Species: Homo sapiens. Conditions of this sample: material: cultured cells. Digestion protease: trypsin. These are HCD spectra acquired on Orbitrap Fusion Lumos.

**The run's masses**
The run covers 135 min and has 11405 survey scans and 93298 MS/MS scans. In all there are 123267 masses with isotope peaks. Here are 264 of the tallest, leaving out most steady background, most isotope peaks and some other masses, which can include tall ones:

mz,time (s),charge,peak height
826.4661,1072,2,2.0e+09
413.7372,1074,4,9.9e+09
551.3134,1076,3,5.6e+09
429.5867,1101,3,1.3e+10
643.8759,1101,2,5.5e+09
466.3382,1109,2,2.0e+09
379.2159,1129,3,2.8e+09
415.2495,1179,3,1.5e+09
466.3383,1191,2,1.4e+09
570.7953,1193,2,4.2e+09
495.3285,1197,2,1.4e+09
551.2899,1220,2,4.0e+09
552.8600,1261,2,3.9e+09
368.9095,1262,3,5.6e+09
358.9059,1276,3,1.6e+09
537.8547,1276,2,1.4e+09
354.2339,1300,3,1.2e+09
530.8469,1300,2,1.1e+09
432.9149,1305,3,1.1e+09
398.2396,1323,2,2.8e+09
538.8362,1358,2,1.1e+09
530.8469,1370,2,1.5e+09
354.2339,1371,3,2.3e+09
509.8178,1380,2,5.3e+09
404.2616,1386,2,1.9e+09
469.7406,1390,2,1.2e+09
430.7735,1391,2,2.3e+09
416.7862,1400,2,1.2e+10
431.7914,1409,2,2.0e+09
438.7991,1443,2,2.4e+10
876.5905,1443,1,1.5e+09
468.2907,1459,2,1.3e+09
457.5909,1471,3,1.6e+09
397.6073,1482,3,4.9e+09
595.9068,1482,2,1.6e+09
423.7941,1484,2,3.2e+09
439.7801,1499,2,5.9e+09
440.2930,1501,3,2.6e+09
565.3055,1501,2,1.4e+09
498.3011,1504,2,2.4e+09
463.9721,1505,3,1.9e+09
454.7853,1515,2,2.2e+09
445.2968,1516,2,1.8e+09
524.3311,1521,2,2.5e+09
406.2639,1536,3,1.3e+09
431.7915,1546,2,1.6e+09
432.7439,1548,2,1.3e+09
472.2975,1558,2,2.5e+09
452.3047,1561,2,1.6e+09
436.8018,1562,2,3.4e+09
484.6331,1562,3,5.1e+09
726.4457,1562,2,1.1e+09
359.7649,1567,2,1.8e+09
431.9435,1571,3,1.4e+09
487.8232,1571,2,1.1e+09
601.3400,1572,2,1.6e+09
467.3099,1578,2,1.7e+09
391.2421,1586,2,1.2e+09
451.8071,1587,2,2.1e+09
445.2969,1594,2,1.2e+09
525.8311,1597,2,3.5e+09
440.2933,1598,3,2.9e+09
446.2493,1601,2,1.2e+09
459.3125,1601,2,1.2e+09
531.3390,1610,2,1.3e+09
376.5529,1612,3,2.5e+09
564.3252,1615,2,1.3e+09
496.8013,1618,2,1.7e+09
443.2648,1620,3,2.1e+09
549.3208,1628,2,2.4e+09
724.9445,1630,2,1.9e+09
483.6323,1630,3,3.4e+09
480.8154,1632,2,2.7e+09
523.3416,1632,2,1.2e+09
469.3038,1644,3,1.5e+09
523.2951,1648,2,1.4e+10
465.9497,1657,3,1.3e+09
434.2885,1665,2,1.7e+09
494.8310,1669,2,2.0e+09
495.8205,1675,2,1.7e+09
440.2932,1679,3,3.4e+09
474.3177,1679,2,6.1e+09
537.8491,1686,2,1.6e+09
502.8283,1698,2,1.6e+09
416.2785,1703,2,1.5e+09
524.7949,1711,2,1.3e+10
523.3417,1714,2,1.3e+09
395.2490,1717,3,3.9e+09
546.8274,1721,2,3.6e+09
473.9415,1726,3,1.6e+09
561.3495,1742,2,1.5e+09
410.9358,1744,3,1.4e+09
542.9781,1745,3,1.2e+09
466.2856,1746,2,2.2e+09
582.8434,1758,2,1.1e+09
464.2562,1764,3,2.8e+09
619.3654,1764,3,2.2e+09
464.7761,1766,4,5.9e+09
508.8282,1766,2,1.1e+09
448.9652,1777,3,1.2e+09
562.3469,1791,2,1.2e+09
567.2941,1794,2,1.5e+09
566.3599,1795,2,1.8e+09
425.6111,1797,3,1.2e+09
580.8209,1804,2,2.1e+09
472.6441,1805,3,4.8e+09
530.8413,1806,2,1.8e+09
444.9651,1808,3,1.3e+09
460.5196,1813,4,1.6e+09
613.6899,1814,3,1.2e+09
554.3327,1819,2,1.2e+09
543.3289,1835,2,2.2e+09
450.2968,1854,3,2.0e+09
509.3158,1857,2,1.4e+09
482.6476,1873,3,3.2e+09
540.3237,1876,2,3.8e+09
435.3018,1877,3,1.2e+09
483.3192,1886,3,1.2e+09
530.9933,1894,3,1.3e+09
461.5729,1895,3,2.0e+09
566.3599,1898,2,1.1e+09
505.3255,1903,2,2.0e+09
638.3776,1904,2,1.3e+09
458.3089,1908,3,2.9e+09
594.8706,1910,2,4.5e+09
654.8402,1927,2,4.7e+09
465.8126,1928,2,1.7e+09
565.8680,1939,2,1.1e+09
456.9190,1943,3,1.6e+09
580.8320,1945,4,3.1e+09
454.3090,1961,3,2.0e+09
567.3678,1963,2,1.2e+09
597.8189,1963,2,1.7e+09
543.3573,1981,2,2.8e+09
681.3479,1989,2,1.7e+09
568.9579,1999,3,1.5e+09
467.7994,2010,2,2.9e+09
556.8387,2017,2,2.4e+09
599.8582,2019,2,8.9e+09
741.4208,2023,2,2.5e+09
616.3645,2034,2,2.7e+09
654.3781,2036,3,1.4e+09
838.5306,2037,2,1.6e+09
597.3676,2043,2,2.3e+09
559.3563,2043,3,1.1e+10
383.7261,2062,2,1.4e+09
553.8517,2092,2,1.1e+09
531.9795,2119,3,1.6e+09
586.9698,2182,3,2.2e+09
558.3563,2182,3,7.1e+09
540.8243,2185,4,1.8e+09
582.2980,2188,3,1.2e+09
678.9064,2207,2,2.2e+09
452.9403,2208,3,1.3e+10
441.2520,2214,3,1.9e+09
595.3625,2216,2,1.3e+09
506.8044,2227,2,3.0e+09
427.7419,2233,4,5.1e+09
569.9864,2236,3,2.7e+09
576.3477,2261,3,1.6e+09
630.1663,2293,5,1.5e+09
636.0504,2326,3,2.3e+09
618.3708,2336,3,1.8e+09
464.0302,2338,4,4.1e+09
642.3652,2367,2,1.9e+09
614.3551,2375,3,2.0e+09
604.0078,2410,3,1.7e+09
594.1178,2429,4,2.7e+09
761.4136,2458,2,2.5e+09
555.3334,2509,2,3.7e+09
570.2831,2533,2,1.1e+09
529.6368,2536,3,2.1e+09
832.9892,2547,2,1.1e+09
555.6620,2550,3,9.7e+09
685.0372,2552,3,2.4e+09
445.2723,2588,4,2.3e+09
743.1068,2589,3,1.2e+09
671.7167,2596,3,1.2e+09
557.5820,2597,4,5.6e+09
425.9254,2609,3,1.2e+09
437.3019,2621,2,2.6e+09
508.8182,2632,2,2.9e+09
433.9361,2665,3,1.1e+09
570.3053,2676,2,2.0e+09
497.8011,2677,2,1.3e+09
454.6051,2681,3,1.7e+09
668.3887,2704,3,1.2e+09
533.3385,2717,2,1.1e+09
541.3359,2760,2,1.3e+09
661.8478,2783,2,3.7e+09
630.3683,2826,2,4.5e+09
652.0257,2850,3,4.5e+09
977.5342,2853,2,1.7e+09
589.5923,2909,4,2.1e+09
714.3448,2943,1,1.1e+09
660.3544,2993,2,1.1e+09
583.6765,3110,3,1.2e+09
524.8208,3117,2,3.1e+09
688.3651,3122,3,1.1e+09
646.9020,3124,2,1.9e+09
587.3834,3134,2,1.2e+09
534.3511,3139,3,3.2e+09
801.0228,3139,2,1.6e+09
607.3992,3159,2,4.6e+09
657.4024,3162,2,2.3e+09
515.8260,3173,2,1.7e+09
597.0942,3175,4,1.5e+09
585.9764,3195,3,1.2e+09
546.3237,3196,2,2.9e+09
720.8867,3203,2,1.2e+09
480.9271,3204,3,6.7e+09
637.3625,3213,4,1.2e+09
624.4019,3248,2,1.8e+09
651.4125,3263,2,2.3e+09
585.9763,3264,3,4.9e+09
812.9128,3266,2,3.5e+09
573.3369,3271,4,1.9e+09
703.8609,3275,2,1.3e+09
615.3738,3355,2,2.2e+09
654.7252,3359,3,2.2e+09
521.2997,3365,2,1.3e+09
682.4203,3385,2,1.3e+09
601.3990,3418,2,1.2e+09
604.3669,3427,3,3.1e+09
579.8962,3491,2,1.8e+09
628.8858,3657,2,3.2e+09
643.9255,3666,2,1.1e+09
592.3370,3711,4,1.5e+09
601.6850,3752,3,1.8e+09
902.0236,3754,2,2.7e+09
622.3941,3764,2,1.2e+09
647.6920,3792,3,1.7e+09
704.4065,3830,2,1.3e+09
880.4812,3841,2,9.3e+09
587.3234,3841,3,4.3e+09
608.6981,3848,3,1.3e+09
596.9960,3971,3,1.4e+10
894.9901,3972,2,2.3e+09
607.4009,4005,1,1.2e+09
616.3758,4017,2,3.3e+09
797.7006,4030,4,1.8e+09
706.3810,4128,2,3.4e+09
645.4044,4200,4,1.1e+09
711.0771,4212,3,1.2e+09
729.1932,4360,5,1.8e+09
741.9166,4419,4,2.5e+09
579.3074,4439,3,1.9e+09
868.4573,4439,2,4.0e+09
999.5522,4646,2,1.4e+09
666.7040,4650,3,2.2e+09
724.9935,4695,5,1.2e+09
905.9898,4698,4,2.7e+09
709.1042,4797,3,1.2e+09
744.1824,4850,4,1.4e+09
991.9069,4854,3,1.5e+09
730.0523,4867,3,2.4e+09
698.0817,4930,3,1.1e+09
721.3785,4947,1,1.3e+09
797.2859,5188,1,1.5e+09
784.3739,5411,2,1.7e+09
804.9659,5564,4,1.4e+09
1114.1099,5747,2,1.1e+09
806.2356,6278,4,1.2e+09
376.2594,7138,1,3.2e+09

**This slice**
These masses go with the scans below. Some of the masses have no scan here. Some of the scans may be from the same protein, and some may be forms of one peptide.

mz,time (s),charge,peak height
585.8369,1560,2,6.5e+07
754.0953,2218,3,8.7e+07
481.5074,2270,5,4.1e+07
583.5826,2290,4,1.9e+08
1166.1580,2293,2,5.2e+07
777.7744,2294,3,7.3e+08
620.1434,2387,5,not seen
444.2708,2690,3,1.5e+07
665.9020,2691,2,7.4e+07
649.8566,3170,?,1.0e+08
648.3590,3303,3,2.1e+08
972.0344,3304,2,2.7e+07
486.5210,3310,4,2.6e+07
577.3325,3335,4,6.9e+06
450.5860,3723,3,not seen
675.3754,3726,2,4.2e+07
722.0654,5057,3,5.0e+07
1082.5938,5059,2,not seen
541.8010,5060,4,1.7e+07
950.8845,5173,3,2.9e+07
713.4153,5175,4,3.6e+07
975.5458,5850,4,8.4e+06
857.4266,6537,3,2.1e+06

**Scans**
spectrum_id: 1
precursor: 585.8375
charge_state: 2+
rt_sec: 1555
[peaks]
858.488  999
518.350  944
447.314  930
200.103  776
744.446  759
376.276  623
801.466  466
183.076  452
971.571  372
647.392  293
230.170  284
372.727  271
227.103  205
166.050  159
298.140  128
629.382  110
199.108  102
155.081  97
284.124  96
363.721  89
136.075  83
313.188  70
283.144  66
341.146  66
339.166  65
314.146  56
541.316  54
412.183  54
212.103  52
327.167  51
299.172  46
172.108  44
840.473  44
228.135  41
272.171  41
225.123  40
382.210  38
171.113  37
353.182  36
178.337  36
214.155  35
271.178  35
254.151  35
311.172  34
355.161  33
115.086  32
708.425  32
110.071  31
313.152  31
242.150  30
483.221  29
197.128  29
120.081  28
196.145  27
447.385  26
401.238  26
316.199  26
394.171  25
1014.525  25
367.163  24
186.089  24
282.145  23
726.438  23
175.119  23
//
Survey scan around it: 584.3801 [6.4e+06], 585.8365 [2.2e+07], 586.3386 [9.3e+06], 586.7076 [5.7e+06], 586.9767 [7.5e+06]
Best hit: AQLGGPEAAK[TMT6plex]
Certainty: high, 99%
Could also be: none in contention
Source protein: Heat shock protein beta-1 (HSPB1, P04792)
Interpreted peaks: 376.276 is y1, 447.314 is y2, 518.350 is y3, 647.392 is y4, 744.446 is y5, 372.727 is y5++, 801.466 is y6, 401.238 is y6++, 858.488 is y7, 971.571 is y8, 200.103 is b2, 313.188 is b3, 629.382 is y4-H2O, 726.438 is y5-H2O, 363.721 is y5-H2O++, 840.473 is y7-H2O, 541.316 is y9-H2O++, 183.076 is b2-NH3, 353.182 is b4-NH3, 172.108 is a2, 155.081 is internal GP, 171.113 is internal LG, 199.108 is internal PE-CO, 212.103 is internal GGP, 214.155 is internal QL-CO, 227.103 is internal PE, 228.135 is internal LGG, 242.150 is internal QL, 284.124 is internal GPE, 298.140 is internal PEA, 299.172 is internal QLG, 341.146 is internal GGPE, 355.161 is internal GPEA, 230.170 is cleaved tag

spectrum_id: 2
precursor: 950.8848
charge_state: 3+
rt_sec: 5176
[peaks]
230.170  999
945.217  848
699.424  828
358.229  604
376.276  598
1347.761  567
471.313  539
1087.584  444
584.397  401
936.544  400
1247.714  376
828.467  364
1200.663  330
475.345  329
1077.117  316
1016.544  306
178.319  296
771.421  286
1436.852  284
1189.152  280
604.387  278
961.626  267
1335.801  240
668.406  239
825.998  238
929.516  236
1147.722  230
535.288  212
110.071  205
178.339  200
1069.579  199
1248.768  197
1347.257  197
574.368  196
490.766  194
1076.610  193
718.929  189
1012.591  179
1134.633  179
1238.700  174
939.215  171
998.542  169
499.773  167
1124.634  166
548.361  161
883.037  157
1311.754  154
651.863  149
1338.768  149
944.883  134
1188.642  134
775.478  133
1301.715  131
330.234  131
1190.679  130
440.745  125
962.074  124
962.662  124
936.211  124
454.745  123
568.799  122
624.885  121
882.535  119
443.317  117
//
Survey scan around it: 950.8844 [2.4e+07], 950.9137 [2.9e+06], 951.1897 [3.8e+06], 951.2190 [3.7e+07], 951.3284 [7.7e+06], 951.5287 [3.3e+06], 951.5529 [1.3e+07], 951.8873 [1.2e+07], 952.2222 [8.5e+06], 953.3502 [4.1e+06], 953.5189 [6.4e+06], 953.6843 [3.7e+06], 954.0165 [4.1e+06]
Best hit: [TMT6plex]-QLLDETSAITLTSTWK[TMT6plex]EVK[TMT6plex]
Certainty: high, 99%
Could also be: none in contention
Source protein: Transcription elongation regulator 1 (TCERG1, O14776)
Interpreted peaks: 376.276 is y1, 475.345 is y2, 604.387 is y3, 1147.722 is y5, 574.368 is y5++, 1248.768 is y6, 624.885 is y6++, 1335.801 is y7, 668.406 is y7++, 1436.852 is y8, 718.929 is y8++, 775.478 is y9++, 825.998 is y10++, 882.535 is y11++, 1076.610 is y15++, 1190.679 is y17++, 358.229 is b1, 471.313 is b2, 584.397 is b3, 699.424 is b4, 828.467 is b5, 929.516 is b6, 1016.544 is b7, 1087.584 is b8, 1200.663 is b9, 1301.715 is b10, 1238.700 is y18-NH3++, 998.542 is b7-H2O, 1069.579 is b8-H2O, 330.234 is a1, 443.317 is a2, 944.883 is precursor-H2O+++, 945.217 is precursor-NH3+++, 230.170 is cleaved tag, 883.037 is y11++ M+1, 1077.117 is y15++ M+1

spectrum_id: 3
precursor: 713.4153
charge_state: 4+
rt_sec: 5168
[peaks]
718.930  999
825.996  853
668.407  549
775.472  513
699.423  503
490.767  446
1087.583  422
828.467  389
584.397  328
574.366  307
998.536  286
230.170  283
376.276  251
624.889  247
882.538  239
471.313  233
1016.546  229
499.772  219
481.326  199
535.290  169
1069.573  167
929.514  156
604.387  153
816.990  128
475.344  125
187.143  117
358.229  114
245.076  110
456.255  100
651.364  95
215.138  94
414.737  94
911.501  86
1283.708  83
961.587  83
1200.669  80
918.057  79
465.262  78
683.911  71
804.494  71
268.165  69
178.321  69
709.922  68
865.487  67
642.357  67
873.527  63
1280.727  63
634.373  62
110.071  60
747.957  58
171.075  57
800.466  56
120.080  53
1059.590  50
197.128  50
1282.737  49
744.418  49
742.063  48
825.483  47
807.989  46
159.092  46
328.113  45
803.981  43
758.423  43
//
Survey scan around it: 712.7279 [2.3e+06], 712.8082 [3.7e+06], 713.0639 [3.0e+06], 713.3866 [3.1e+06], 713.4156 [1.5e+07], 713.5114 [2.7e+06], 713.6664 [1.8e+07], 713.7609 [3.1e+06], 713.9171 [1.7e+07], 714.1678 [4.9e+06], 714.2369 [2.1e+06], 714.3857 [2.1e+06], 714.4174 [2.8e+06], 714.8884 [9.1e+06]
Same neutral mass as scan 2, at another charge and at about the same time. Shared peaks include that scan's y3, y5++, y6++, y7++, y8++, y9++, y10++ and y11++.
Best hit: [TMT6plex]-QLLDETSAITLTSTWK[TMT6plex]EVK[TMT6plex]
Certainty: high, 99%
Could also be: none in contention
Source protein: Transcription elongation regulator 1 (TCERG1, O14776)
Interpreted peaks: 376.276 is y1, 475.344 is y2, 604.387 is y3, 481.326 is y4++, 574.366 is y5++, 624.889 is y6++, 668.407 is y7++, 718.930 is y8++, 775.472 is y9++, 825.996 is y10++, 882.538 is y11++, 918.057 is y12++, 358.229 is b1, 471.313 is b2, 584.397 is b3, 699.423 is b4, 828.467 is b5, 929.514 is b6, 1016.546 is b7, 1087.583 is b8, 1200.669 is b9, 709.922 is y8-H2O++, 816.990 is y10-H2O++, 873.527 is y11-H2O++, 911.501 is b6-H2O, 998.536 is b7-H2O, 1069.573 is b8-H2O, 1283.708 is b10-H2O, 800.466 is a5, 1059.590 is a8, 187.143 is internal IT-CO, 197.128 is internal IT-H2O, 215.138 is internal IT, 245.076 is internal DE, 159.092 is immonium W, 230.170 is cleaved tag

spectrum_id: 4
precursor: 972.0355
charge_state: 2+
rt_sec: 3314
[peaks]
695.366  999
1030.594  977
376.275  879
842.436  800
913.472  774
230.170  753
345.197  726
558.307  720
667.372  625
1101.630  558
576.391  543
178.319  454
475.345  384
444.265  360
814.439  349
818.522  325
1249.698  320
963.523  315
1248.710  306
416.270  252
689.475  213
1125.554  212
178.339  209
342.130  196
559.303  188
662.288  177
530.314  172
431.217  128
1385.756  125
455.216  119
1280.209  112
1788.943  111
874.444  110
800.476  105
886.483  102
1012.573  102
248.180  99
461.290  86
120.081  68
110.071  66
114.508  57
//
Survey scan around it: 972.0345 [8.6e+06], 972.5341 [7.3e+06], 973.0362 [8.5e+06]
Best hit: [TMT6plex]-DVNHFAPDELTVK[TMT6plex]
Certainty: high, 99%
Could also be: none in contention
Source protein: Heat shock protein beta-1 (HSPB1, P04792)
Interpreted peaks: 376.275 is y1, 475.345 is y2, 576.391 is y3, 689.475 is y4, 818.522 is y5, 1030.594 is y7, 1101.630 is y8, 1248.710 is y9, 1385.756 is y10, 345.197 is b1, 444.265 is b2, 558.307 is b3, 695.366 is b4, 842.436 is b5, 913.472 is b6, 1125.554 is b8, 416.270 is a2, 530.314 is a3, 667.372 is a4, 814.439 is a5, 963.523 is precursor-NH3++, 342.130 is internal PDE, 455.216 is internal PDEL, 110.071 is immonium H, 120.081 is immonium F, 230.170 is cleaved tag

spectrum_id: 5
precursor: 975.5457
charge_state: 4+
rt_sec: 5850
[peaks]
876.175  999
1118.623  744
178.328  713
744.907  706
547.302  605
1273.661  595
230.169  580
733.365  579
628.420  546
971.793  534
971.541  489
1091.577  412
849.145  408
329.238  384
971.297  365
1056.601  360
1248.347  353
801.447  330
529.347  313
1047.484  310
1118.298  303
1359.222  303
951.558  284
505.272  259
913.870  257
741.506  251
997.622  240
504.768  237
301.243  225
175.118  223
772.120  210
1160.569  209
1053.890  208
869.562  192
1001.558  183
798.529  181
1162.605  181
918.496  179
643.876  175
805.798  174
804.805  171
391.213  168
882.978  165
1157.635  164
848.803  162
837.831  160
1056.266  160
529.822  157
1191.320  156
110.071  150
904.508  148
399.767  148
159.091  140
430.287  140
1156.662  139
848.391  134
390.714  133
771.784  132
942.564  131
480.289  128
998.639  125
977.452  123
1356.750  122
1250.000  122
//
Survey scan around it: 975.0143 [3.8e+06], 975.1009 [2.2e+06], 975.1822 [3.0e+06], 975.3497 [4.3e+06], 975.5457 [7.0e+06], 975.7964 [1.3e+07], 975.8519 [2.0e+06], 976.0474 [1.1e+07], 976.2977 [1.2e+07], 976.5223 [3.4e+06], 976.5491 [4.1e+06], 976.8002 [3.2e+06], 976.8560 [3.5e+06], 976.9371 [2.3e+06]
Best hit: [TMT6plex]-VTVVLGAQWGDEGK[TMT6plex]GK[TMT6plex]VVDLLAQDADIVC[Carbamidomethyl]R
Certainty: high, 99%
Could also be: none in contention
Source protein: Adenylosuccinate synthetase isozyme 2 (ADSS2, P30520)
Interpreted peaks: 175.118 is y1, 547.302 is y4, 733.365 is y6, 848.391 is y7, 1047.484 is y9, 1160.569 is y10, 1273.661 is y11, 805.798 is y18+++, 848.803 is y19+++, 329.238 is b1, 430.287 is b2, 529.347 is b3, 628.420 is b4, 741.506 is b5, 798.529 is b6, 869.562 is b7, 997.622 is b8, 771.784 is b16+++, 804.805 is b17+++, 837.831 is b18+++, 876.175 is b19+++, 913.870 is b20+++, 951.558 is b21+++, 1056.266 is b24+++, 1118.298 is b26+++, 301.243 is a1, 971.297 is precursor-NH3++++, 159.091 is immonium W, 230.169 is cleaved tag, 772.120 is b16+++ M+1, 849.145 is y19+++ M+1, 971.541 is precursor-NH3++++ M+1, 971.793 is precursor-NH3++++ M+2, 1056.601 is b24+++ M+1, 1118.623 is b26+++ M+1

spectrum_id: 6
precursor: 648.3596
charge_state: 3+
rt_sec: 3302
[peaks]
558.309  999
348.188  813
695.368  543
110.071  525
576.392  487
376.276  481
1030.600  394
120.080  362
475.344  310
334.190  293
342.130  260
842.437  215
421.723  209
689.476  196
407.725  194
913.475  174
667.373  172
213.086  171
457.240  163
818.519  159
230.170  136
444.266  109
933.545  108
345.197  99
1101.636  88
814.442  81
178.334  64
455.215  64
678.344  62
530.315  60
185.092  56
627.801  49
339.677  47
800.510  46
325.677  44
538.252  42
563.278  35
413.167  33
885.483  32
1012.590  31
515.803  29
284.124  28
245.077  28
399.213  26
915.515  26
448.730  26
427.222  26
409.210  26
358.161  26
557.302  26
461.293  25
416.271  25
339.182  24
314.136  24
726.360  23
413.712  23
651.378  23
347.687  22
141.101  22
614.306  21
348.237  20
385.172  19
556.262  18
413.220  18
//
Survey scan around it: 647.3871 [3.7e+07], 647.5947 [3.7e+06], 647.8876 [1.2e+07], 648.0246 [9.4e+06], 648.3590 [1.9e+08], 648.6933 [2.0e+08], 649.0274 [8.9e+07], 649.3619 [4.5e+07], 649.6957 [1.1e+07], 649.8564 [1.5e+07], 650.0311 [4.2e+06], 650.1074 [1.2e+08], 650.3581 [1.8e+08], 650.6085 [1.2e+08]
Same neutral mass as scan 4, in a different charge state and at about the same time. The peaks in common include that scan's b6, y1, y2, y3, y4, y5, y7 and y8.
Best hit: [TMT6plex]-DVNHFAPDELTVK[TMT6plex]
Certainty: high, 99%
Could also be: none in contention
Source protein: Heat shock protein beta-1 (HSPB1, P04792)
Interpreted peaks: 376.276 is y1, 475.344 is y2, 576.392 is y3, 689.476 is y4, 818.519 is y5, 933.545 is y6, 1030.600 is y7, 515.803 is y7++, 1101.636 is y8, 345.197 is b1, 444.266 is b2, 558.309 is b3, 695.368 is b4, 348.188 is b4++, 842.437 is b5, 421.723 is b5++, 913.475 is b6, 457.240 is b6++, 563.278 is b8++, 627.801 is b9++, 800.510 is y5-H2O, 1012.590 is y7-H2O, 678.344 is b4-NH3, 339.182 is b4-H2O++, 339.677 is b4-NH3++, 448.730 is b6-NH3++, 726.360 is b11-NH3++, 416.271 is a2, 530.315 is a3, 667.373 is a4, 814.442 is a5, 885.483 is a6, 185.092 is internal PD-CO, 213.086 is internal PD, 245.077 is internal DE, 284.124 is internal APD, 342.130 is internal PDE, 358.161 is internal DEL, 413.167 is internal APDE, 455.215 is internal PDEL, 556.262 is internal PDELT, 110.071 is immonium H, 120.080 is immonium F, 230.170 is cleaved tag

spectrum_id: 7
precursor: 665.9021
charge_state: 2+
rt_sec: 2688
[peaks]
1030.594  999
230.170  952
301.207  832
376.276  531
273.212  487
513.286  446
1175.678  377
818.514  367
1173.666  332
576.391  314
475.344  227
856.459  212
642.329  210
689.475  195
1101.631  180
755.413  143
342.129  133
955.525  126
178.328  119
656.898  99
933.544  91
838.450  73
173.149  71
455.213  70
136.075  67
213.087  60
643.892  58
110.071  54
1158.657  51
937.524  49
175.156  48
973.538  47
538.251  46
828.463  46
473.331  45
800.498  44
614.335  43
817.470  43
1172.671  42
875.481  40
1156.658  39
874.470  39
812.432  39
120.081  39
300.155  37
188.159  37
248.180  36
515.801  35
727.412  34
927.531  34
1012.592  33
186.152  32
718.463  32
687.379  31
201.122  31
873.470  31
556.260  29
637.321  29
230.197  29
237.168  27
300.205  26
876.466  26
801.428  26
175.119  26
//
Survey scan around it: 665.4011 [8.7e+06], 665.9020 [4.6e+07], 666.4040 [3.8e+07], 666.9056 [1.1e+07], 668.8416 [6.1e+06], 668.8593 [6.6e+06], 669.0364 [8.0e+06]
Compared with scan 4, this peptide measures about 612.27 Da lighter. The peaks in common include scan 4's y1, y2, y3, y4, y5 and y7. Moved by the same mass: that scan's b6 to 301.207 (b1 here), b8 to 513.286 (b3 here).
Best hit: [TMT6plex]-APDELTVK[TMT6plex]
Certainty: high, 99%
Could also be: none in contention
Source protein: Heat shock protein beta-1 (HSPB1, P04792)
Interpreted peaks: 376.276 is y1, 475.344 is y2, 576.391 is y3, 689.475 is y4, 818.514 is y5, 933.544 is y6, 1030.594 is y7, 515.801 is y7++, 301.207 is b1, 513.286 is b3, 642.329 is b4, 755.413 is b5, 856.459 is b6, 955.525 is b7, 1012.592 is y7-H2O, 838.450 is b6-H2O, 937.524 is b7-H2O, 273.212 is a1, 614.335 is a4, 828.463 is a6, 927.531 is a7, 656.898 is precursor-H2O++, 201.122 is internal TV, 213.087 is internal PD, 342.129 is internal PDE, 455.213 is internal PDEL, 556.260 is internal PDELT, 230.170 is cleaved tag

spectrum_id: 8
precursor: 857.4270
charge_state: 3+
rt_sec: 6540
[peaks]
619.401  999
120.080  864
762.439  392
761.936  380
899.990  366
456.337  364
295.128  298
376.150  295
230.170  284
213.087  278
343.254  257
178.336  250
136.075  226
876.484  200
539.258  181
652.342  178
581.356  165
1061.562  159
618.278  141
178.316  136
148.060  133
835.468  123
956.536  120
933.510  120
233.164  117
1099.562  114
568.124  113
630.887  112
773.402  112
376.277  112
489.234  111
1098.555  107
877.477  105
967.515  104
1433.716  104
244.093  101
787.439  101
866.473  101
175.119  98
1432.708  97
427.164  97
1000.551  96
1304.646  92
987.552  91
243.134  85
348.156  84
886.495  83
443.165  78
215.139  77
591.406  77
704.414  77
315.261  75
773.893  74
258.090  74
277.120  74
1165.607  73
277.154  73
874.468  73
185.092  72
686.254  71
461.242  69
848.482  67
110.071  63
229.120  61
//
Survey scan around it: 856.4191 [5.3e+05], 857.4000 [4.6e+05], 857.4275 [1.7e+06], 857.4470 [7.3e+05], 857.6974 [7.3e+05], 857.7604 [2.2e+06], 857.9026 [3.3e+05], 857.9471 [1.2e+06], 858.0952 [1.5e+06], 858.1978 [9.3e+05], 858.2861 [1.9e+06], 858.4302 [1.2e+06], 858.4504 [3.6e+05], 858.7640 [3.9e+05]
Best hit: [TMT6plex]-LLYPC[Carbamidomethyl]GQQDQLPDYLELFE
Certainty: high, 99%
Could also be: none in contention
Source protein: SH2 domain-containing protein 4A (SH2D4A, Q9H788)
Interpreted peaks: 148.060 is y1, 295.128 is y2, 343.254 is b1, 456.337 is b2, 619.401 is b3, 876.484 is b5, 933.510 is b6, 1061.562 is b7, 1304.646 is b9, 1432.708 is b10, 277.120 is y2-H2O, 315.261 is a1, 591.406 is a3, 376.150 is internal PDY, 489.234 is internal LPDY, 618.278 is internal PDYLE, 686.254 is internal PC[Carbamidomethyl]GQQD, 120.080 is immonium F, 136.075 is immonium Y, 230.170 is cleaved tag, 1433.716 is b10 M+1

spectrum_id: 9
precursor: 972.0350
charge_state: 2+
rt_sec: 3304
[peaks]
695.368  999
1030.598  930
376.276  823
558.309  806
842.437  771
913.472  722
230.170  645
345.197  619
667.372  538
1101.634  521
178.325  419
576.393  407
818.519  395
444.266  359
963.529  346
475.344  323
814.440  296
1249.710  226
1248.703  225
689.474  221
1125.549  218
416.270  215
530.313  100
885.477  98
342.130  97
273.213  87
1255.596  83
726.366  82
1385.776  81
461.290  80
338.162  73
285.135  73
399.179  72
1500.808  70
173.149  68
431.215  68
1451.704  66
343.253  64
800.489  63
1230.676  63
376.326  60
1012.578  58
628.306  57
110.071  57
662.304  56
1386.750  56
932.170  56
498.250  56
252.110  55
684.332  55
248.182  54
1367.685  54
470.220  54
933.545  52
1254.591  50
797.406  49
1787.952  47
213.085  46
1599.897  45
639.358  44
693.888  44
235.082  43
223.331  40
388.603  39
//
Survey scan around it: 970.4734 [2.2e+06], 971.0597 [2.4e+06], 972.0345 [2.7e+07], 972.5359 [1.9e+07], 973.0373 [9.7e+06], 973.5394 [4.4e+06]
Same precursor as scan 4 and at about the same time. The peaks in common include scan 4's y1, y2, y3, y4, y5, y7, y8 and y9.
Best hit: [TMT6plex]-DVNHFAPDELTVK[TMT6plex]
Certainty: high, 99%
Could also be: none in contention
Source protein: Heat shock protein beta-1 (HSPB1, P04792)
Interpreted peaks: 376.276 is y1, 475.344 is y2, 576.393 is y3, 689.474 is y4, 818.519 is y5, 933.545 is y6, 1030.598 is y7, 1101.634 is y8, 1248.703 is y9, 345.197 is b1, 444.266 is b2, 558.309 is b3, 695.368 is b4, 842.437 is b5, 913.472 is b6, 1125.549 is b8, 1254.591 is b9, 1367.685 is b10, 1012.578 is y7-H2O, 1451.704 is b11-NH3, 416.270 is a2, 530.313 is a3, 667.372 is a4, 814.440 is a5, 885.477 is a6, 963.529 is precursor-NH3++, 213.085 is internal PD, 252.110 is internal NH, 285.135 is internal HF, 342.130 is internal PDE, 399.179 is internal NHF, 110.071 is immonium H, 230.170 is cleaved tag, 1249.710 is y9 M+1

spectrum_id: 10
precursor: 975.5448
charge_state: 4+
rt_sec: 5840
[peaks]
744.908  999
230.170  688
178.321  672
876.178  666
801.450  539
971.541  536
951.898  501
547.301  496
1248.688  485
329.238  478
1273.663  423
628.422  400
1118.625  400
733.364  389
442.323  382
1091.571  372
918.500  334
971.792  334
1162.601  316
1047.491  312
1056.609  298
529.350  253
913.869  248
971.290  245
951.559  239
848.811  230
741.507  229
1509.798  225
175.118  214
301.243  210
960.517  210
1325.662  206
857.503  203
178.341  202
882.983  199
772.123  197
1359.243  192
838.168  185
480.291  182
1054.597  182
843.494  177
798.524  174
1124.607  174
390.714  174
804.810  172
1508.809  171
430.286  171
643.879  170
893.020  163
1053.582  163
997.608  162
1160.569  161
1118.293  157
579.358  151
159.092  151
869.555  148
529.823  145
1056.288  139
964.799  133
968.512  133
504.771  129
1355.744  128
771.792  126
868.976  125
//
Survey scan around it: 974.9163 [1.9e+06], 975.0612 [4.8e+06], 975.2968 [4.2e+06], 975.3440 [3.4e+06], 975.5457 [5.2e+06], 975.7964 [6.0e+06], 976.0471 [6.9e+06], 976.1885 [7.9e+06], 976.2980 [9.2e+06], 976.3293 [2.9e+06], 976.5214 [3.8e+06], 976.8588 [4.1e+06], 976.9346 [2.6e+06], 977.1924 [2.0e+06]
Same precursor as scan 5 and at about the same time. The peaks in common include that scan's b26+++, y1, y4, y6, y9, y10, y11 and y19+++.
Best hit: [TMT6plex]-VTVVLGAQWGDEGK[TMT6plex]GK[TMT6plex]VVDLLAQDADIVC[Carbamidomethyl]R
Certainty: high, 99%
Could also be: none in contention
Source protein: Adenylosuccinate synthetase isozyme 2 (ADSS2, P30520)
Interpreted peaks: 175.118 is y1, 547.301 is y4, 733.364 is y6, 1047.491 is y9, 1160.569 is y10, 1273.663 is y11, 848.811 is y19+++, 329.238 is b1, 430.286 is b2, 529.350 is b3, 628.422 is b4, 741.507 is b5, 798.524 is b6, 869.555 is b7, 997.608 is b8, 1355.744 is b11, 771.792 is b16+++, 804.810 is b17+++, 876.178 is b19+++, 913.869 is b20+++, 951.559 is b21+++, 1056.288 is b24+++, 1118.293 is b26+++, 301.243 is a1, 971.290 is precursor-NH3++++, 159.092 is immonium W, 230.170 is cleaved tag, 772.123 is b16+++ M+1, 951.898 is b21+++ M+1, 971.541 is precursor-NH3++++ M+1, 971.792 is precursor-NH3++++ M+2, 1118.625 is b26+++ M+1
Another precursor seems to contribute: [TMT6plex]-K[TMT6plex]GWEVVESDLYAMNFNPIISR/3 at m/z 976.19, with 960.517 is y8, 1091.571 is y9, 1162.601 is y10, 1325.662 is y11

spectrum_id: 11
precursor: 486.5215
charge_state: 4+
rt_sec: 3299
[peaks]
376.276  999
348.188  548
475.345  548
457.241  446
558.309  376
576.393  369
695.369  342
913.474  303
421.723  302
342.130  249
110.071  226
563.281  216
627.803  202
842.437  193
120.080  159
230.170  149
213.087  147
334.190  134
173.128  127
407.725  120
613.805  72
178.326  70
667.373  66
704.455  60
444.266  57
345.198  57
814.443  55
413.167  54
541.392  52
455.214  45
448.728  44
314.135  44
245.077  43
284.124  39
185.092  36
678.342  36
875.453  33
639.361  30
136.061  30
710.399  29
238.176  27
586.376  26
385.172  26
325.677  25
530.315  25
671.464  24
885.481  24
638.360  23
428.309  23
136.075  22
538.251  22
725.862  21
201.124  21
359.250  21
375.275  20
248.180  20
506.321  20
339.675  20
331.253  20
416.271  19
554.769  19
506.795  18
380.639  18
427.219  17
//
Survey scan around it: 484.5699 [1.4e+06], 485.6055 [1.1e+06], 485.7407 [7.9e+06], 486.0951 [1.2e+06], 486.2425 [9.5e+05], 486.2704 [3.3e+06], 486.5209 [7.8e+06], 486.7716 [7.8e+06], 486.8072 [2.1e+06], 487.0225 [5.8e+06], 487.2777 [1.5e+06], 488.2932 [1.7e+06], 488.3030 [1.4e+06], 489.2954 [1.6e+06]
Same neutral mass as scan 6, at another charge and at about the same time. Recurring here: scan 6's b5++, b6, b6++, b8++, b9++, y1, y2 and y3.
Best hit: [TMT6plex]-DVNHFAPDELTVK[TMT6plex]
Certainty: high, 99%
Could also be: none in contention
Source protein: Heat shock protein beta-1 (HSPB1, P04792)
Interpreted peaks: 376.276 is y1, 475.345 is y2, 238.176 is y2++, 576.393 is y3, 345.198 is b1, 444.266 is b2, 558.309 is b3, 695.369 is b4, 348.188 is b4++, 842.437 is b5, 421.723 is b5++, 913.474 is b6, 457.241 is b6++, 563.281 is b8++, 627.803 is b9++, 359.250 is y1-NH3, 671.464 is y4-H2O, 506.795 is y7-H2O++, 678.342 is b4-NH3, 339.675 is b4-NH3++, 448.728 is b6-NH3++, 554.769 is b8-NH3++, 725.862 is b11-H2O++, 416.271 is a2, 530.315 is a3, 667.373 is a4, 814.443 is a5, 885.481 is a6, 173.128 is internal TV-CO, 185.092 is internal PD-CO, 201.124 is internal TV, 213.087 is internal PD, 245.077 is internal DE, 284.124 is internal APD, 342.130 is internal PDE, 413.167 is internal APDE, 455.214 is internal PDEL, 110.071 is immonium H, 120.080 is immonium F, 230.170 is cleaved tag

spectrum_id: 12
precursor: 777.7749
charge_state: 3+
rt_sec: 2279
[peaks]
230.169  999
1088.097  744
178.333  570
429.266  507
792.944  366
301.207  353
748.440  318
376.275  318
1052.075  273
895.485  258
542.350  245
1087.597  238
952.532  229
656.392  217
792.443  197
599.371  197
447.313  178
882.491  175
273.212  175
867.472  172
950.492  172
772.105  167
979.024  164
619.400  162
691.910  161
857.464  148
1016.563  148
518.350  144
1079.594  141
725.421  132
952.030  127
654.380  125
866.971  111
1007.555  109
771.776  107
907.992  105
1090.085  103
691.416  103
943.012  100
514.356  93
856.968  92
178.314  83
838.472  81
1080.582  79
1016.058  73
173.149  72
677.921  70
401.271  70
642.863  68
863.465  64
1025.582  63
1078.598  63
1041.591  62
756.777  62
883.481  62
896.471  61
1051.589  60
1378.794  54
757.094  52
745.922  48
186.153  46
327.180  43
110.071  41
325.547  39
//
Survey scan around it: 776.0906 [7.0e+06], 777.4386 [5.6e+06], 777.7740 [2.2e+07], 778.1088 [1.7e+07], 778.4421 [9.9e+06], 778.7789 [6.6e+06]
Against scan 1, this peptide measures about 1160.64 Da heavier. Recurring here: scan 1's y1, y2 and y3.
Best hit: [TMT6plex]-AQLGGPEAAK[TMT6plex]SDETAAK[TMT6plex]
Certainty: high, 99%
Could also be: none in contention
Source protein: Heat shock protein beta-1 (HSPB1, P04792)
Interpreted peaks: 376.275 is y1, 447.313 is y2, 518.350 is y3, 619.400 is y4, 748.440 is y5, 863.465 is y6, 950.492 is y7, 654.380 is y8++, 1378.794 is y9, 725.421 is y10++, 838.472 is y12++, 866.971 is y13++, 895.485 is y14++, 952.030 is y15++, 1016.058 is y16++, 301.207 is b1, 429.266 is b2, 542.350 is b3, 599.371 is b4, 656.392 is b5, 882.491 is b7, 691.416 is b10++, 792.443 is b12++, 856.968 is b13++, 943.012 is b15++, 273.212 is a1, 401.271 is a2, 514.356 is a3, 771.776 is precursor-H2O+++, 772.105 is precursor-NH3+++, 230.169 is cleaved tag, 792.944 is b12++ M+1, 857.464 is b13++ M+1, 867.472 is y13++ M+1, 952.532 is y15++ M+1, 1016.563 is y16++ M+1

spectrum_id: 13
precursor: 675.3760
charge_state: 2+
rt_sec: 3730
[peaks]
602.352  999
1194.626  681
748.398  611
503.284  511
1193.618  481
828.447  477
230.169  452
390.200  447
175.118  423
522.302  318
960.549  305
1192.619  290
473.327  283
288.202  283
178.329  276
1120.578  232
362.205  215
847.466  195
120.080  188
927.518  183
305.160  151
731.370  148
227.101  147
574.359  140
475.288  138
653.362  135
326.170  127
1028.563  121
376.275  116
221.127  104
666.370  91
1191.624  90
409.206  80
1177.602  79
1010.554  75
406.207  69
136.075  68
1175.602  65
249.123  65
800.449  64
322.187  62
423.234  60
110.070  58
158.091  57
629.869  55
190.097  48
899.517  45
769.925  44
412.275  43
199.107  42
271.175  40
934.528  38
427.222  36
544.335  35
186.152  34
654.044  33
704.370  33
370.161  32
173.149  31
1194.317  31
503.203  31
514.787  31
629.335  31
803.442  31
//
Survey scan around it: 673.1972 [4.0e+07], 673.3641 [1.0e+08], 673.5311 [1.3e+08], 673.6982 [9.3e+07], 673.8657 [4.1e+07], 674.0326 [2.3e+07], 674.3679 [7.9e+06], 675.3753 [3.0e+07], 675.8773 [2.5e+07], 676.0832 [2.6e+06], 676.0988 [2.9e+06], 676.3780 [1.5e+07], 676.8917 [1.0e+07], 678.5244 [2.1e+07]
Best hit: [TMT6plex]-C[Carbamidomethyl]LVPEVTFR
Certainty: high, 99%
Could also be: none in contention
Source protein: Enhancer of mRNA-decapping protein 3 (EDC3, Q96F86)
Interpreted peaks: 175.118 is y1, 322.187 is y2, 423.234 is y3, 522.302 is y4, 748.398 is y6, 847.466 is y7, 960.549 is y8, 390.200 is b1, 503.284 is b2, 602.352 is b3, 828.447 is b5, 927.518 is b6, 1028.563 is b7, 158.091 is y1-NH3, 305.160 is y2-NH3, 406.207 is y3-NH3, 731.370 is y6-NH3, 1010.554 is b7-H2O, 362.205 is a1, 475.288 is a2, 574.359 is a3, 800.449 is a5, 899.517 is a6, 666.370 is precursor-H2O++, 199.107 is internal PE-CO, 221.127 is internal TF-CO, 227.101 is internal PE, 249.123 is internal TF, 326.170 is internal VPE, 120.080 is immonium F, 230.169 is cleaved tag

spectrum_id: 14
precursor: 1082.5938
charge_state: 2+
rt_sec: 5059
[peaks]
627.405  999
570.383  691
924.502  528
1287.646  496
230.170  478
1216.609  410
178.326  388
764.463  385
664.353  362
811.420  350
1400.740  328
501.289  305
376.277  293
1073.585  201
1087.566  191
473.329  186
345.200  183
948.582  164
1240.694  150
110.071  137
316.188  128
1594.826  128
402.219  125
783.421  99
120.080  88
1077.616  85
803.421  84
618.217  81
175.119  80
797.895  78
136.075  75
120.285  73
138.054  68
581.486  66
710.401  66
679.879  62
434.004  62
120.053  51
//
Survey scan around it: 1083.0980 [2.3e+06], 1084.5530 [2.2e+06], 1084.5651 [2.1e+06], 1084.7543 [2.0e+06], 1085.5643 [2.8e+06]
Best hit: [TMT6plex]-DGVYFLYEALHGPPK[TMT6plex]
Certainty: high, 99%
Could also be: none in contention
Source protein: Adenylosuccinate synthetase isozyme 2 (ADSS2, P30520)
Interpreted peaks: 376.277 is y1, 473.329 is y2, 570.383 is y3, 627.405 is y4, 764.463 is y5, 948.582 is y7, 1077.616 is y8, 1240.694 is y9, 345.200 is b1, 402.219 is b2, 501.289 is b3, 664.353 is b4, 811.420 is b5, 924.502 is b6, 1087.566 is b7, 1216.609 is b8, 1287.646 is b9, 1400.740 is b10, 1594.826 is b12, 783.421 is a5, 1073.585 is precursor-H2O++, 110.071 is immonium H, 120.080 is immonium F, 136.075 is immonium Y, 230.170 is cleaved tag

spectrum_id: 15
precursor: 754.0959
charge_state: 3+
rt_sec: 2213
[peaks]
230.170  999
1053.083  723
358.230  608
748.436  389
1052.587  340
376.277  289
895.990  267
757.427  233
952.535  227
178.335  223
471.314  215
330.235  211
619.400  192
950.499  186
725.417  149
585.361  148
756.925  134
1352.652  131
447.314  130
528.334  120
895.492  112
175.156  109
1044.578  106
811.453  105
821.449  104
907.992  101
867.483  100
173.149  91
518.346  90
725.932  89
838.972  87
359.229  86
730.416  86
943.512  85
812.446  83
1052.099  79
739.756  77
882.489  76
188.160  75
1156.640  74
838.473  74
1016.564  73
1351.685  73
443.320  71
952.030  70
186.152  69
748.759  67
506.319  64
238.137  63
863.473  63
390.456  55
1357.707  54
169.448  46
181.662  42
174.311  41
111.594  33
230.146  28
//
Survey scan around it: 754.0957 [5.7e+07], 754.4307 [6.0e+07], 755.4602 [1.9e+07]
Relative to scan 12, this peptide measures about 71.04 Da lighter. Shared peaks include scan 12's y4, y5, y6, y7, y10++, y12++, y14++ and y15++. Shifted by that mass: that scan's b2 to 358.230 (b1 here), b3 to 471.314 (b2 here), b4 to 528.334 (b3 here), b5 to 585.361 (b4 here), b7 to 811.453 (b6 here).
Best hit: [TMT6plex]-QLGGPEAAK[TMT6plex]SDETAAK[TMT6plex]
Certainty: high, 99%
Could also be: none in contention
Source protein: Heat shock protein beta-1 (HSPB1, P04792)
Interpreted peaks: 376.277 is y1, 447.314 is y2, 518.346 is y3, 619.400 is y4, 748.436 is y5, 863.473 is y6, 950.499 is y7, 725.417 is y10++, 838.473 is y12++, 895.492 is y14++, 952.030 is y15++, 358.230 is b1, 471.314 is b2, 528.334 is b3, 585.361 is b4, 811.453 is b6, 882.489 is b7, 756.925 is b11++, 821.449 is b12++, 943.512 is y15-NH3++, 812.446 is b12-H2O++, 330.235 is a1, 443.320 is a2, 230.170 is cleaved tag, 757.427 is b11++ M+1, 838.972 is y12++ M+1

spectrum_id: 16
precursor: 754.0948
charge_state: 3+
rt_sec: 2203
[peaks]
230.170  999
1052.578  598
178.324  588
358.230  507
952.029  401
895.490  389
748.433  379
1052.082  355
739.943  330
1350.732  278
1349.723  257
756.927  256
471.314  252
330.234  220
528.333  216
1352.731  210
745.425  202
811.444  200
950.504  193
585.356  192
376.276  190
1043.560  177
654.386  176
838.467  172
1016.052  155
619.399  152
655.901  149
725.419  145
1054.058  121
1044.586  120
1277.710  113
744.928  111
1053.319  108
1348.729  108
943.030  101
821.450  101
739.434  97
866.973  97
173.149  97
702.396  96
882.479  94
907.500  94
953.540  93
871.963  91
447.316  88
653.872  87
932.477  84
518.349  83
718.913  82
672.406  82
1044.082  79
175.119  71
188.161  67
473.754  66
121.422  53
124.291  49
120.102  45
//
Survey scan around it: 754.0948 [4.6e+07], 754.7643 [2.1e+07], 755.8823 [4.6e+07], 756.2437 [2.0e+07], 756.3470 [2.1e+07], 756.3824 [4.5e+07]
Same precursor as scan 15 and at about the same time. The peaks in common include scan 15's y3, y4, y5, y7, y10++, y12++, y14++ and y15++.
Best hit: [TMT6plex]-QLGGPEAAK[TMT6plex]SDETAAK[TMT6plex]
Certainty: high, 99%
Could also be: none in contention
Source protein: Heat shock protein beta-1 (HSPB1, P04792)
Interpreted peaks: 376.276 is y1, 447.316 is y2, 518.349 is y3, 619.399 is y4, 748.433 is y5, 950.504 is y7, 654.386 is y8++, 725.419 is y10++, 838.467 is y12++, 866.973 is y13++, 895.490 is y14++, 952.029 is y15++, 358.230 is b1, 471.314 is b2, 528.333 is b3, 585.356 is b4, 811.444 is b6, 882.479 is b7, 953.540 is b8, 655.901 is b9++, 756.927 is b11++, 821.450 is b12++, 871.963 is b13++, 907.500 is b14++, 932.477 is y7-H2O, 943.030 is y15-H2O++, 330.234 is a1, 230.170 is cleaved tag

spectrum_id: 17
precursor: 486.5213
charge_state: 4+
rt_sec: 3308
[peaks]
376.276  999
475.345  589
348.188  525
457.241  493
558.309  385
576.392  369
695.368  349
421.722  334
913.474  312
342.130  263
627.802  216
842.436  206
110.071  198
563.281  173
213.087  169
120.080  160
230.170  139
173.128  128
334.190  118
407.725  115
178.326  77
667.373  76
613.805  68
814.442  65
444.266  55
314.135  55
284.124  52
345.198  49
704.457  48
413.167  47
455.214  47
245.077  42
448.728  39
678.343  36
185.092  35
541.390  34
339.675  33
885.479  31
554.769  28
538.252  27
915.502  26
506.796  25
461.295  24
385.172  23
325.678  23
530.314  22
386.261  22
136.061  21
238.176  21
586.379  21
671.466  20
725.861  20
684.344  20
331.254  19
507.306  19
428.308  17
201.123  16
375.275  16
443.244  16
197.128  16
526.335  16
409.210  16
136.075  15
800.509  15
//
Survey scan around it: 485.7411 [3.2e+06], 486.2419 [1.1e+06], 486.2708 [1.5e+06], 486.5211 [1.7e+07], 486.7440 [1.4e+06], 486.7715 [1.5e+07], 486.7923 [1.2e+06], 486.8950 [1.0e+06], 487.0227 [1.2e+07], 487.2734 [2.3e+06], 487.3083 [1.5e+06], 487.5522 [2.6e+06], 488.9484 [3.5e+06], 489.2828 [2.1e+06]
Same neutral mass as scan 4, in a different charge state and at about the same time. The peaks in common include that scan's b2, b3, b4, b5, b6, y1, y2 and y3.
Best hit: [TMT6plex]-DVNHFAPDELTVK[TMT6plex]
Certainty: high, 99%
Could also be: none in contention
Source protein: Heat shock protein beta-1 (HSPB1, P04792)
Interpreted peaks: 376.276 is y1, 475.345 is y2, 238.176 is y2++, 576.392 is y3, 345.198 is b1, 444.266 is b2, 558.309 is b3, 695.368 is b4, 348.188 is b4++, 842.436 is b5, 421.722 is b5++, 913.474 is b6, 457.241 is b6++, 563.281 is b8++, 627.802 is b9++, 684.344 is b10++, 671.466 is y4-H2O, 800.509 is y5-H2O, 506.796 is y7-H2O++, 678.343 is b4-NH3, 339.675 is b4-NH3++, 448.728 is b6-NH3++, 554.769 is b8-NH3++, 725.861 is b11-H2O++, 530.314 is a3, 667.373 is a4, 814.442 is a5, 885.479 is a6, 173.128 is internal TV-CO, 185.092 is internal PD-CO, 201.123 is internal TV, 213.087 is internal PD, 245.077 is internal DE, 284.124 is internal APD, 342.130 is internal PDE, 413.167 is internal APDE, 455.214 is internal PDEL, 110.071 is immonium H, 120.080 is immonium F, 230.170 is cleaved tag

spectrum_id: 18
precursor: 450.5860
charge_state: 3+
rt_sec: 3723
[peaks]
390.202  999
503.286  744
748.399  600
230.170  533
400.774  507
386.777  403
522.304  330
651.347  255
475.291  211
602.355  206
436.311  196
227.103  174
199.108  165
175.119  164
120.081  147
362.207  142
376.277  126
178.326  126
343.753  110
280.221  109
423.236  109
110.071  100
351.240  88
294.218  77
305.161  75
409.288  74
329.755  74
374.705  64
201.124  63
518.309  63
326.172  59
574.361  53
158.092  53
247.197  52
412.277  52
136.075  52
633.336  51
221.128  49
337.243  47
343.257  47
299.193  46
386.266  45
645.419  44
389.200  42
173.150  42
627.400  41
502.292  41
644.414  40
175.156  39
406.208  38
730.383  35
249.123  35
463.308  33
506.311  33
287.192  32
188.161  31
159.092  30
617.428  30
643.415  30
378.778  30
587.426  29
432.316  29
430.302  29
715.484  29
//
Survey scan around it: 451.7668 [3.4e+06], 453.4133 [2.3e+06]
The same neutral mass as scan 13, at another charge and at about the same time. Shared peaks include scan 13's b1, b2, b3, y1, y3, y4 and y6.
Best hit: [TMT6plex]-C[Carbamidomethyl]LVPEVTFR
Certainty: high, 99%
Could also be: none in contention
Source protein: Enhancer of mRNA-decapping protein 3 (EDC3, Q96F86)
Interpreted peaks: 175.119 is y1, 423.236 is y3, 522.304 is y4, 651.347 is y5, 748.399 is y6, 374.705 is y6++, 390.202 is b1, 503.286 is b2, 602.355 is b3, 158.092 is y1-NH3, 305.161 is y2-NH3, 406.208 is y3-NH3, 633.336 is y5-H2O, 730.383 is y6-H2O, 362.207 is a1, 475.291 is a2, 574.361 is a3, 199.108 is internal PE-CO, 201.124 is internal VT, 221.128 is internal TF-CO, 227.103 is internal PE, 249.123 is internal TF, 326.172 is internal VPE, 120.081 is immonium F, 230.170 is cleaved tag

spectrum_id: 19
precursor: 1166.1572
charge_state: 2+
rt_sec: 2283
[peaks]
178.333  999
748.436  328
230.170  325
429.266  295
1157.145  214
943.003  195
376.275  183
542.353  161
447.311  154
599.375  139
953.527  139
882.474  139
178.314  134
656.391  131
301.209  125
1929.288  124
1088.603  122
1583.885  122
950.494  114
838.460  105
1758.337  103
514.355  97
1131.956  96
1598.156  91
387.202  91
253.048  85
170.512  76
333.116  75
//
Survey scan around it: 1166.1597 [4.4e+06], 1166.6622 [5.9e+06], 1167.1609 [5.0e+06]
Same neutral mass as scan 12, at another charge and at about the same time. Recurring here: that scan's b5, b7, b15++, y1, y2, y5, y7 and y12++.
Best hit: [TMT6plex]-AQLGGPEAAK[TMT6plex]SDETAAK[TMT6plex]
Certainty: high, 99%
Could also be: none in contention
Source protein: Heat shock protein beta-1 (HSPB1, P04792)
Interpreted peaks: 376.275 is y1, 447.311 is y2, 748.436 is y5, 950.494 is y7, 838.460 is y12++, 301.209 is b1, 429.266 is b2, 542.353 is b3, 599.375 is b4, 656.391 is b5, 882.474 is b7, 953.527 is b8, 1583.885 is b12, 943.003 is b15++, 514.355 is a3, 1157.145 is precursor-H2O++, 230.170 is cleaved tag

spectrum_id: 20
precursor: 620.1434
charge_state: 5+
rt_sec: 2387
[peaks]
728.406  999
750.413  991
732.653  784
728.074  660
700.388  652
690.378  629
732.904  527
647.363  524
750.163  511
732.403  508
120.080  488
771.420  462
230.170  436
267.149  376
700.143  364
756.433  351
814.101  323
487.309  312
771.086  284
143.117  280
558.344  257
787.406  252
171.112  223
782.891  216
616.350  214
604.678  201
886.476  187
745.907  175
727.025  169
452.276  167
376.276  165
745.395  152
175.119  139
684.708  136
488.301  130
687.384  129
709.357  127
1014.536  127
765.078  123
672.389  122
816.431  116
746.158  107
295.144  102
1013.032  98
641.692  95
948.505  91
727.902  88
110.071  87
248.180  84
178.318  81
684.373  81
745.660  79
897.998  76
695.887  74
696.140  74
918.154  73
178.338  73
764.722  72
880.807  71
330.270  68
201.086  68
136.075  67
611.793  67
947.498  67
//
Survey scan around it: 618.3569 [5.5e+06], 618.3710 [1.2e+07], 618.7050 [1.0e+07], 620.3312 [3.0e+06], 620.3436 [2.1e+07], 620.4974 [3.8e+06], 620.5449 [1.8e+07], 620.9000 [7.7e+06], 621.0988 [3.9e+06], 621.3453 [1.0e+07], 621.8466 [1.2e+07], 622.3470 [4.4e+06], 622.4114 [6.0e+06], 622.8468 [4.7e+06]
Best hit: VAEK[TMT6plex]EELEQGSRPAPTLEEEK[TMT6plex]IR
Certainty: high, 99%
Could also be: none in contention
Source protein: SH2 domain-containing protein 4A (SH2D4A, Q9H788)
Interpreted peaks: 175.119 is y1, 452.276 is y5++, 672.389 is y9++, 756.433 is y11++, 604.678 is y14+++, 647.363 is y15+++, 690.378 is y16+++, 728.074 is y17+++, 771.086 is y18+++, 814.101 is y19+++, 171.112 is b2, 897.998 is y14-NH3++, 143.117 is a2, 558.344 is internal AEK[TMT6plex], 616.350 is internal EK[TMT6plex]E, 687.384 is internal AEK[TMT6plex]E, 745.395 is internal EK[TMT6plex]EE, 230.170 is cleaved tag, 728.406 is y17+++ M+1, 771.420 is y18+++ M+1

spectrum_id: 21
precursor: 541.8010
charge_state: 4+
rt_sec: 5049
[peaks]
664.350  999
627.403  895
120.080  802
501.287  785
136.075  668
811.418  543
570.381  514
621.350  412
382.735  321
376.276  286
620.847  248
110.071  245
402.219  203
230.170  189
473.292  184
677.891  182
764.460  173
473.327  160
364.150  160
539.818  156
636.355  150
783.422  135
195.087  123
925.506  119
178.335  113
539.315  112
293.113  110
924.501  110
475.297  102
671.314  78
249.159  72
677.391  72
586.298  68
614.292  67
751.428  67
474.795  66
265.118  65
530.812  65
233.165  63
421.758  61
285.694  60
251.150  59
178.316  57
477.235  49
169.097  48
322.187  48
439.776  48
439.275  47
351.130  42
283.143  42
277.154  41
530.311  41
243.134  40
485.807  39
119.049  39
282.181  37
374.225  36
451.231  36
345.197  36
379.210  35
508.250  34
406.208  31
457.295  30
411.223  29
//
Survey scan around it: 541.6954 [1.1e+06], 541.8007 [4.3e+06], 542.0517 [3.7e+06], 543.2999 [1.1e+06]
Same neutral mass as scan 14, at another charge and at about the same time. Shared peaks include scan 14's b4, b5, b6, y1, y2, y3, y4 and y5.
Best hit: [TMT6plex]-DGVYFLYEALHGPPK[TMT6plex]
Certainty: high, 99%
Could also be: none in contention
Source protein: Adenylosuccinate synthetase isozyme 2 (ADSS2, P30520)
Interpreted peaks: 376.276 is y1, 473.327 is y2, 570.381 is y3, 285.694 is y3++, 627.403 is y4, 764.460 is y5, 382.735 is y5++, 439.275 is y6++, 474.795 is y7++, 539.315 is y8++, 620.847 is y9++, 677.391 is y10++, 345.197 is b1, 402.219 is b2, 501.287 is b3, 664.350 is b4, 811.418 is b5, 924.501 is b6, 530.311 is y8-H2O++, 374.225 is a2, 473.292 is a3, 636.355 is a4, 783.422 is a5, 195.087 is internal HG, 249.159 is internal LY-CO, 251.150 is internal LH, 265.118 is internal YE-CO, 277.154 is internal LY, 293.113 is internal YE, 322.187 is internal ALH, 364.150 is internal YEA, 379.210 is internal ALHG, 451.231 is internal EALH, 477.235 is internal LYEA, 110.071 is immonium H, 120.080 is immonium F, 136.075 is immonium Y, 230.170 is cleaved tag, 439.776 is y6++ M+1, 925.506 is b6 M+1

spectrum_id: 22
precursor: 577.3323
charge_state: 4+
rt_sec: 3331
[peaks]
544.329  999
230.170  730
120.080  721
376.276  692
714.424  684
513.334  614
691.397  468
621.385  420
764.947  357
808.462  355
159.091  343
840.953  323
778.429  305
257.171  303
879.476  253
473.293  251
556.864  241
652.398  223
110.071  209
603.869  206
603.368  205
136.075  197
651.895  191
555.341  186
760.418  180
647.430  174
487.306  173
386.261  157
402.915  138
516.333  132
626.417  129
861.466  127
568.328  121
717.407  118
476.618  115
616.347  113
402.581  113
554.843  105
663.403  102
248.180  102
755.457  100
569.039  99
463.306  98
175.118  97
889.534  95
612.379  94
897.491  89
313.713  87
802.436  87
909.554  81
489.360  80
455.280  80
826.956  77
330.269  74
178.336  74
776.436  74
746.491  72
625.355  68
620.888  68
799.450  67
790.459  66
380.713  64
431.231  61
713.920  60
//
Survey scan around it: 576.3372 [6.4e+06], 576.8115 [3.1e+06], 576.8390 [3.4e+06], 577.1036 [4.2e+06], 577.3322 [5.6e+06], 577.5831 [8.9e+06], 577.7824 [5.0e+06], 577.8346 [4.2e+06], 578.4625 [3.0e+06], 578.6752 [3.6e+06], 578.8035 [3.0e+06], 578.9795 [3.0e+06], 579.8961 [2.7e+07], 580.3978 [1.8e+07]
Best hit: [TMT6plex]-GVSAFSTWEK[TMT6plex]ELHK[TMT6plex]
Certainty: high, 99%
Could also be: none in contention
Source protein: Transcription elongation regulator 1 (TCERG1, O14776) (or a close relative)
Interpreted peaks: 376.276 is y1, 513.334 is y2, 257.171 is y2++, 626.417 is y3, 313.713 is y3++, 755.457 is y4, 556.864 is y5++, 621.385 is y6++, 714.424 is y7++, 476.618 is y7+++, 764.947 is y8++, 808.462 is y9++, 386.261 is b2, 473.293 is b3, 544.329 is b4, 691.397 is b5, 778.429 is b6, 879.476 is b7, 776.436 is b10++, 840.953 is b11++, 897.491 is b12++, 612.379 is y6-H2O++, 455.280 is b3-H2O, 760.418 is b6-H2O, 861.466 is b7-H2O, 516.333 is a4, 663.403 is a5, 487.306 is internal EK[TMT6plex], 616.347 is internal EK[TMT6plex]E, 110.071 is immonium H, 120.080 is immonium F, 159.091 is immonium W, 230.170 is cleaved tag

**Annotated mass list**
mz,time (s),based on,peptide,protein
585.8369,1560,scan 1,AQLGGPEAAK[TMT6plex],HSPB1
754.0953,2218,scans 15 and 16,[TMT6plex]-QLGGPEAAK[TMT6plex]SDETAAK[TMT6plex],HSPB1
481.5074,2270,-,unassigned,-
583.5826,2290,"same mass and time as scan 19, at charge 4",[TMT6plex]-AQLGGPEAAK[TMT6plex]SDETAAK[TMT6plex],HSPB1
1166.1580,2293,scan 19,[TMT6plex]-AQLGGPEAAK[TMT6plex]SDETAAK[TMT6plex],HSPB1
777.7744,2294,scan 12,[TMT6plex]-AQLGGPEAAK[TMT6plex]SDETAAK[TMT6plex],HSPB1
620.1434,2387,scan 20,VAEK[TMT6plex]EELEQGSRPAPTLEEEK[TMT6plex]IR,SH2D4A
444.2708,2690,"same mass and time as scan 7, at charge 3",[TMT6plex]-APDELTVK[TMT6plex],HSPB1
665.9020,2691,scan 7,[TMT6plex]-APDELTVK[TMT6plex],HSPB1
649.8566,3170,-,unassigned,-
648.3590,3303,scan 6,[TMT6plex]-DVNHFAPDELTVK[TMT6plex],HSPB1
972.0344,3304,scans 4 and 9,[TMT6plex]-DVNHFAPDELTVK[TMT6plex],HSPB1
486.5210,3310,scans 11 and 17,[TMT6plex]-DVNHFAPDELTVK[TMT6plex],HSPB1
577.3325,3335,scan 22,[TMT6plex]-GVSAFSTWEK[TMT6plex]ELHK[TMT6plex],TCERG1 (or a close relative)
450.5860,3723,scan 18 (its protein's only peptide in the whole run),[TMT6plex]-C[Carbamidomethyl]LVPEVTFR,EDC3 (rests on one peptide)
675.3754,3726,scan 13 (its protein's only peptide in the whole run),[TMT6plex]-C[Carbamidomethyl]LVPEVTFR,EDC3 (rests on one peptide)
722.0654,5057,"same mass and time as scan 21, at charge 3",[TMT6plex]-DGVYFLYEALHGPPK[TMT6plex],ADSS2
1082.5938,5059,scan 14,[TMT6plex]-DGVYFLYEALHGPPK[TMT6plex],ADSS2
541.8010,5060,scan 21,[TMT6plex]-DGVYFLYEALHGPPK[TMT6plex],ADSS2
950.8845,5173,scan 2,[TMT6plex]-QLLDETSAITLTSTWK[TMT6plex]EVK[TMT6plex],TCERG1
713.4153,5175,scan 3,[TMT6plex]-QLLDETSAITLTSTWK[TMT6plex]EVK[TMT6plex],TCERG1
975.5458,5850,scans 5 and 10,[TMT6plex]-VTVVLGAQWGDEGK[TMT6plex]GK[TMT6plex]VVDLLAQDADIVC[Carbamidomethyl]R,ADSS2
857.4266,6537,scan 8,[TMT6plex]-LLYPC[Carbamidomethyl]GQQDQLPDYLELFE,SH2D4A

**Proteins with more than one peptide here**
- Scans 1, 4, 6, 7, 9, 11, 12, 15, 16, 17 and 19: 5 peptides of Heat shock protein beta-1 (HSPB1, P04792). These scans cover residues 100-112 and 189-205 of its 205 residues.
- Scans 2, 3 and 22: 2 peptides of Transcription elongation regulator 1 (TCERG1, O14776). These scans cover residues 674-687 and 963-981 of its 1098 residues. 1 of the peptides could also come from a close relative.
- Scans 5, 10, 14 and 21: 2 peptides of Adenylosuccinate synthetase isozyme 2 (ADSS2, P30520). These scans cover residues 30-59 and 233-247 of its 456 residues.
- Scans 8 and 20: 2 peptides of SH2 domain-containing protein 4A (SH2D4A, Q9H788). These scans cover residues 149-171 and 436-454 of its 454 residues.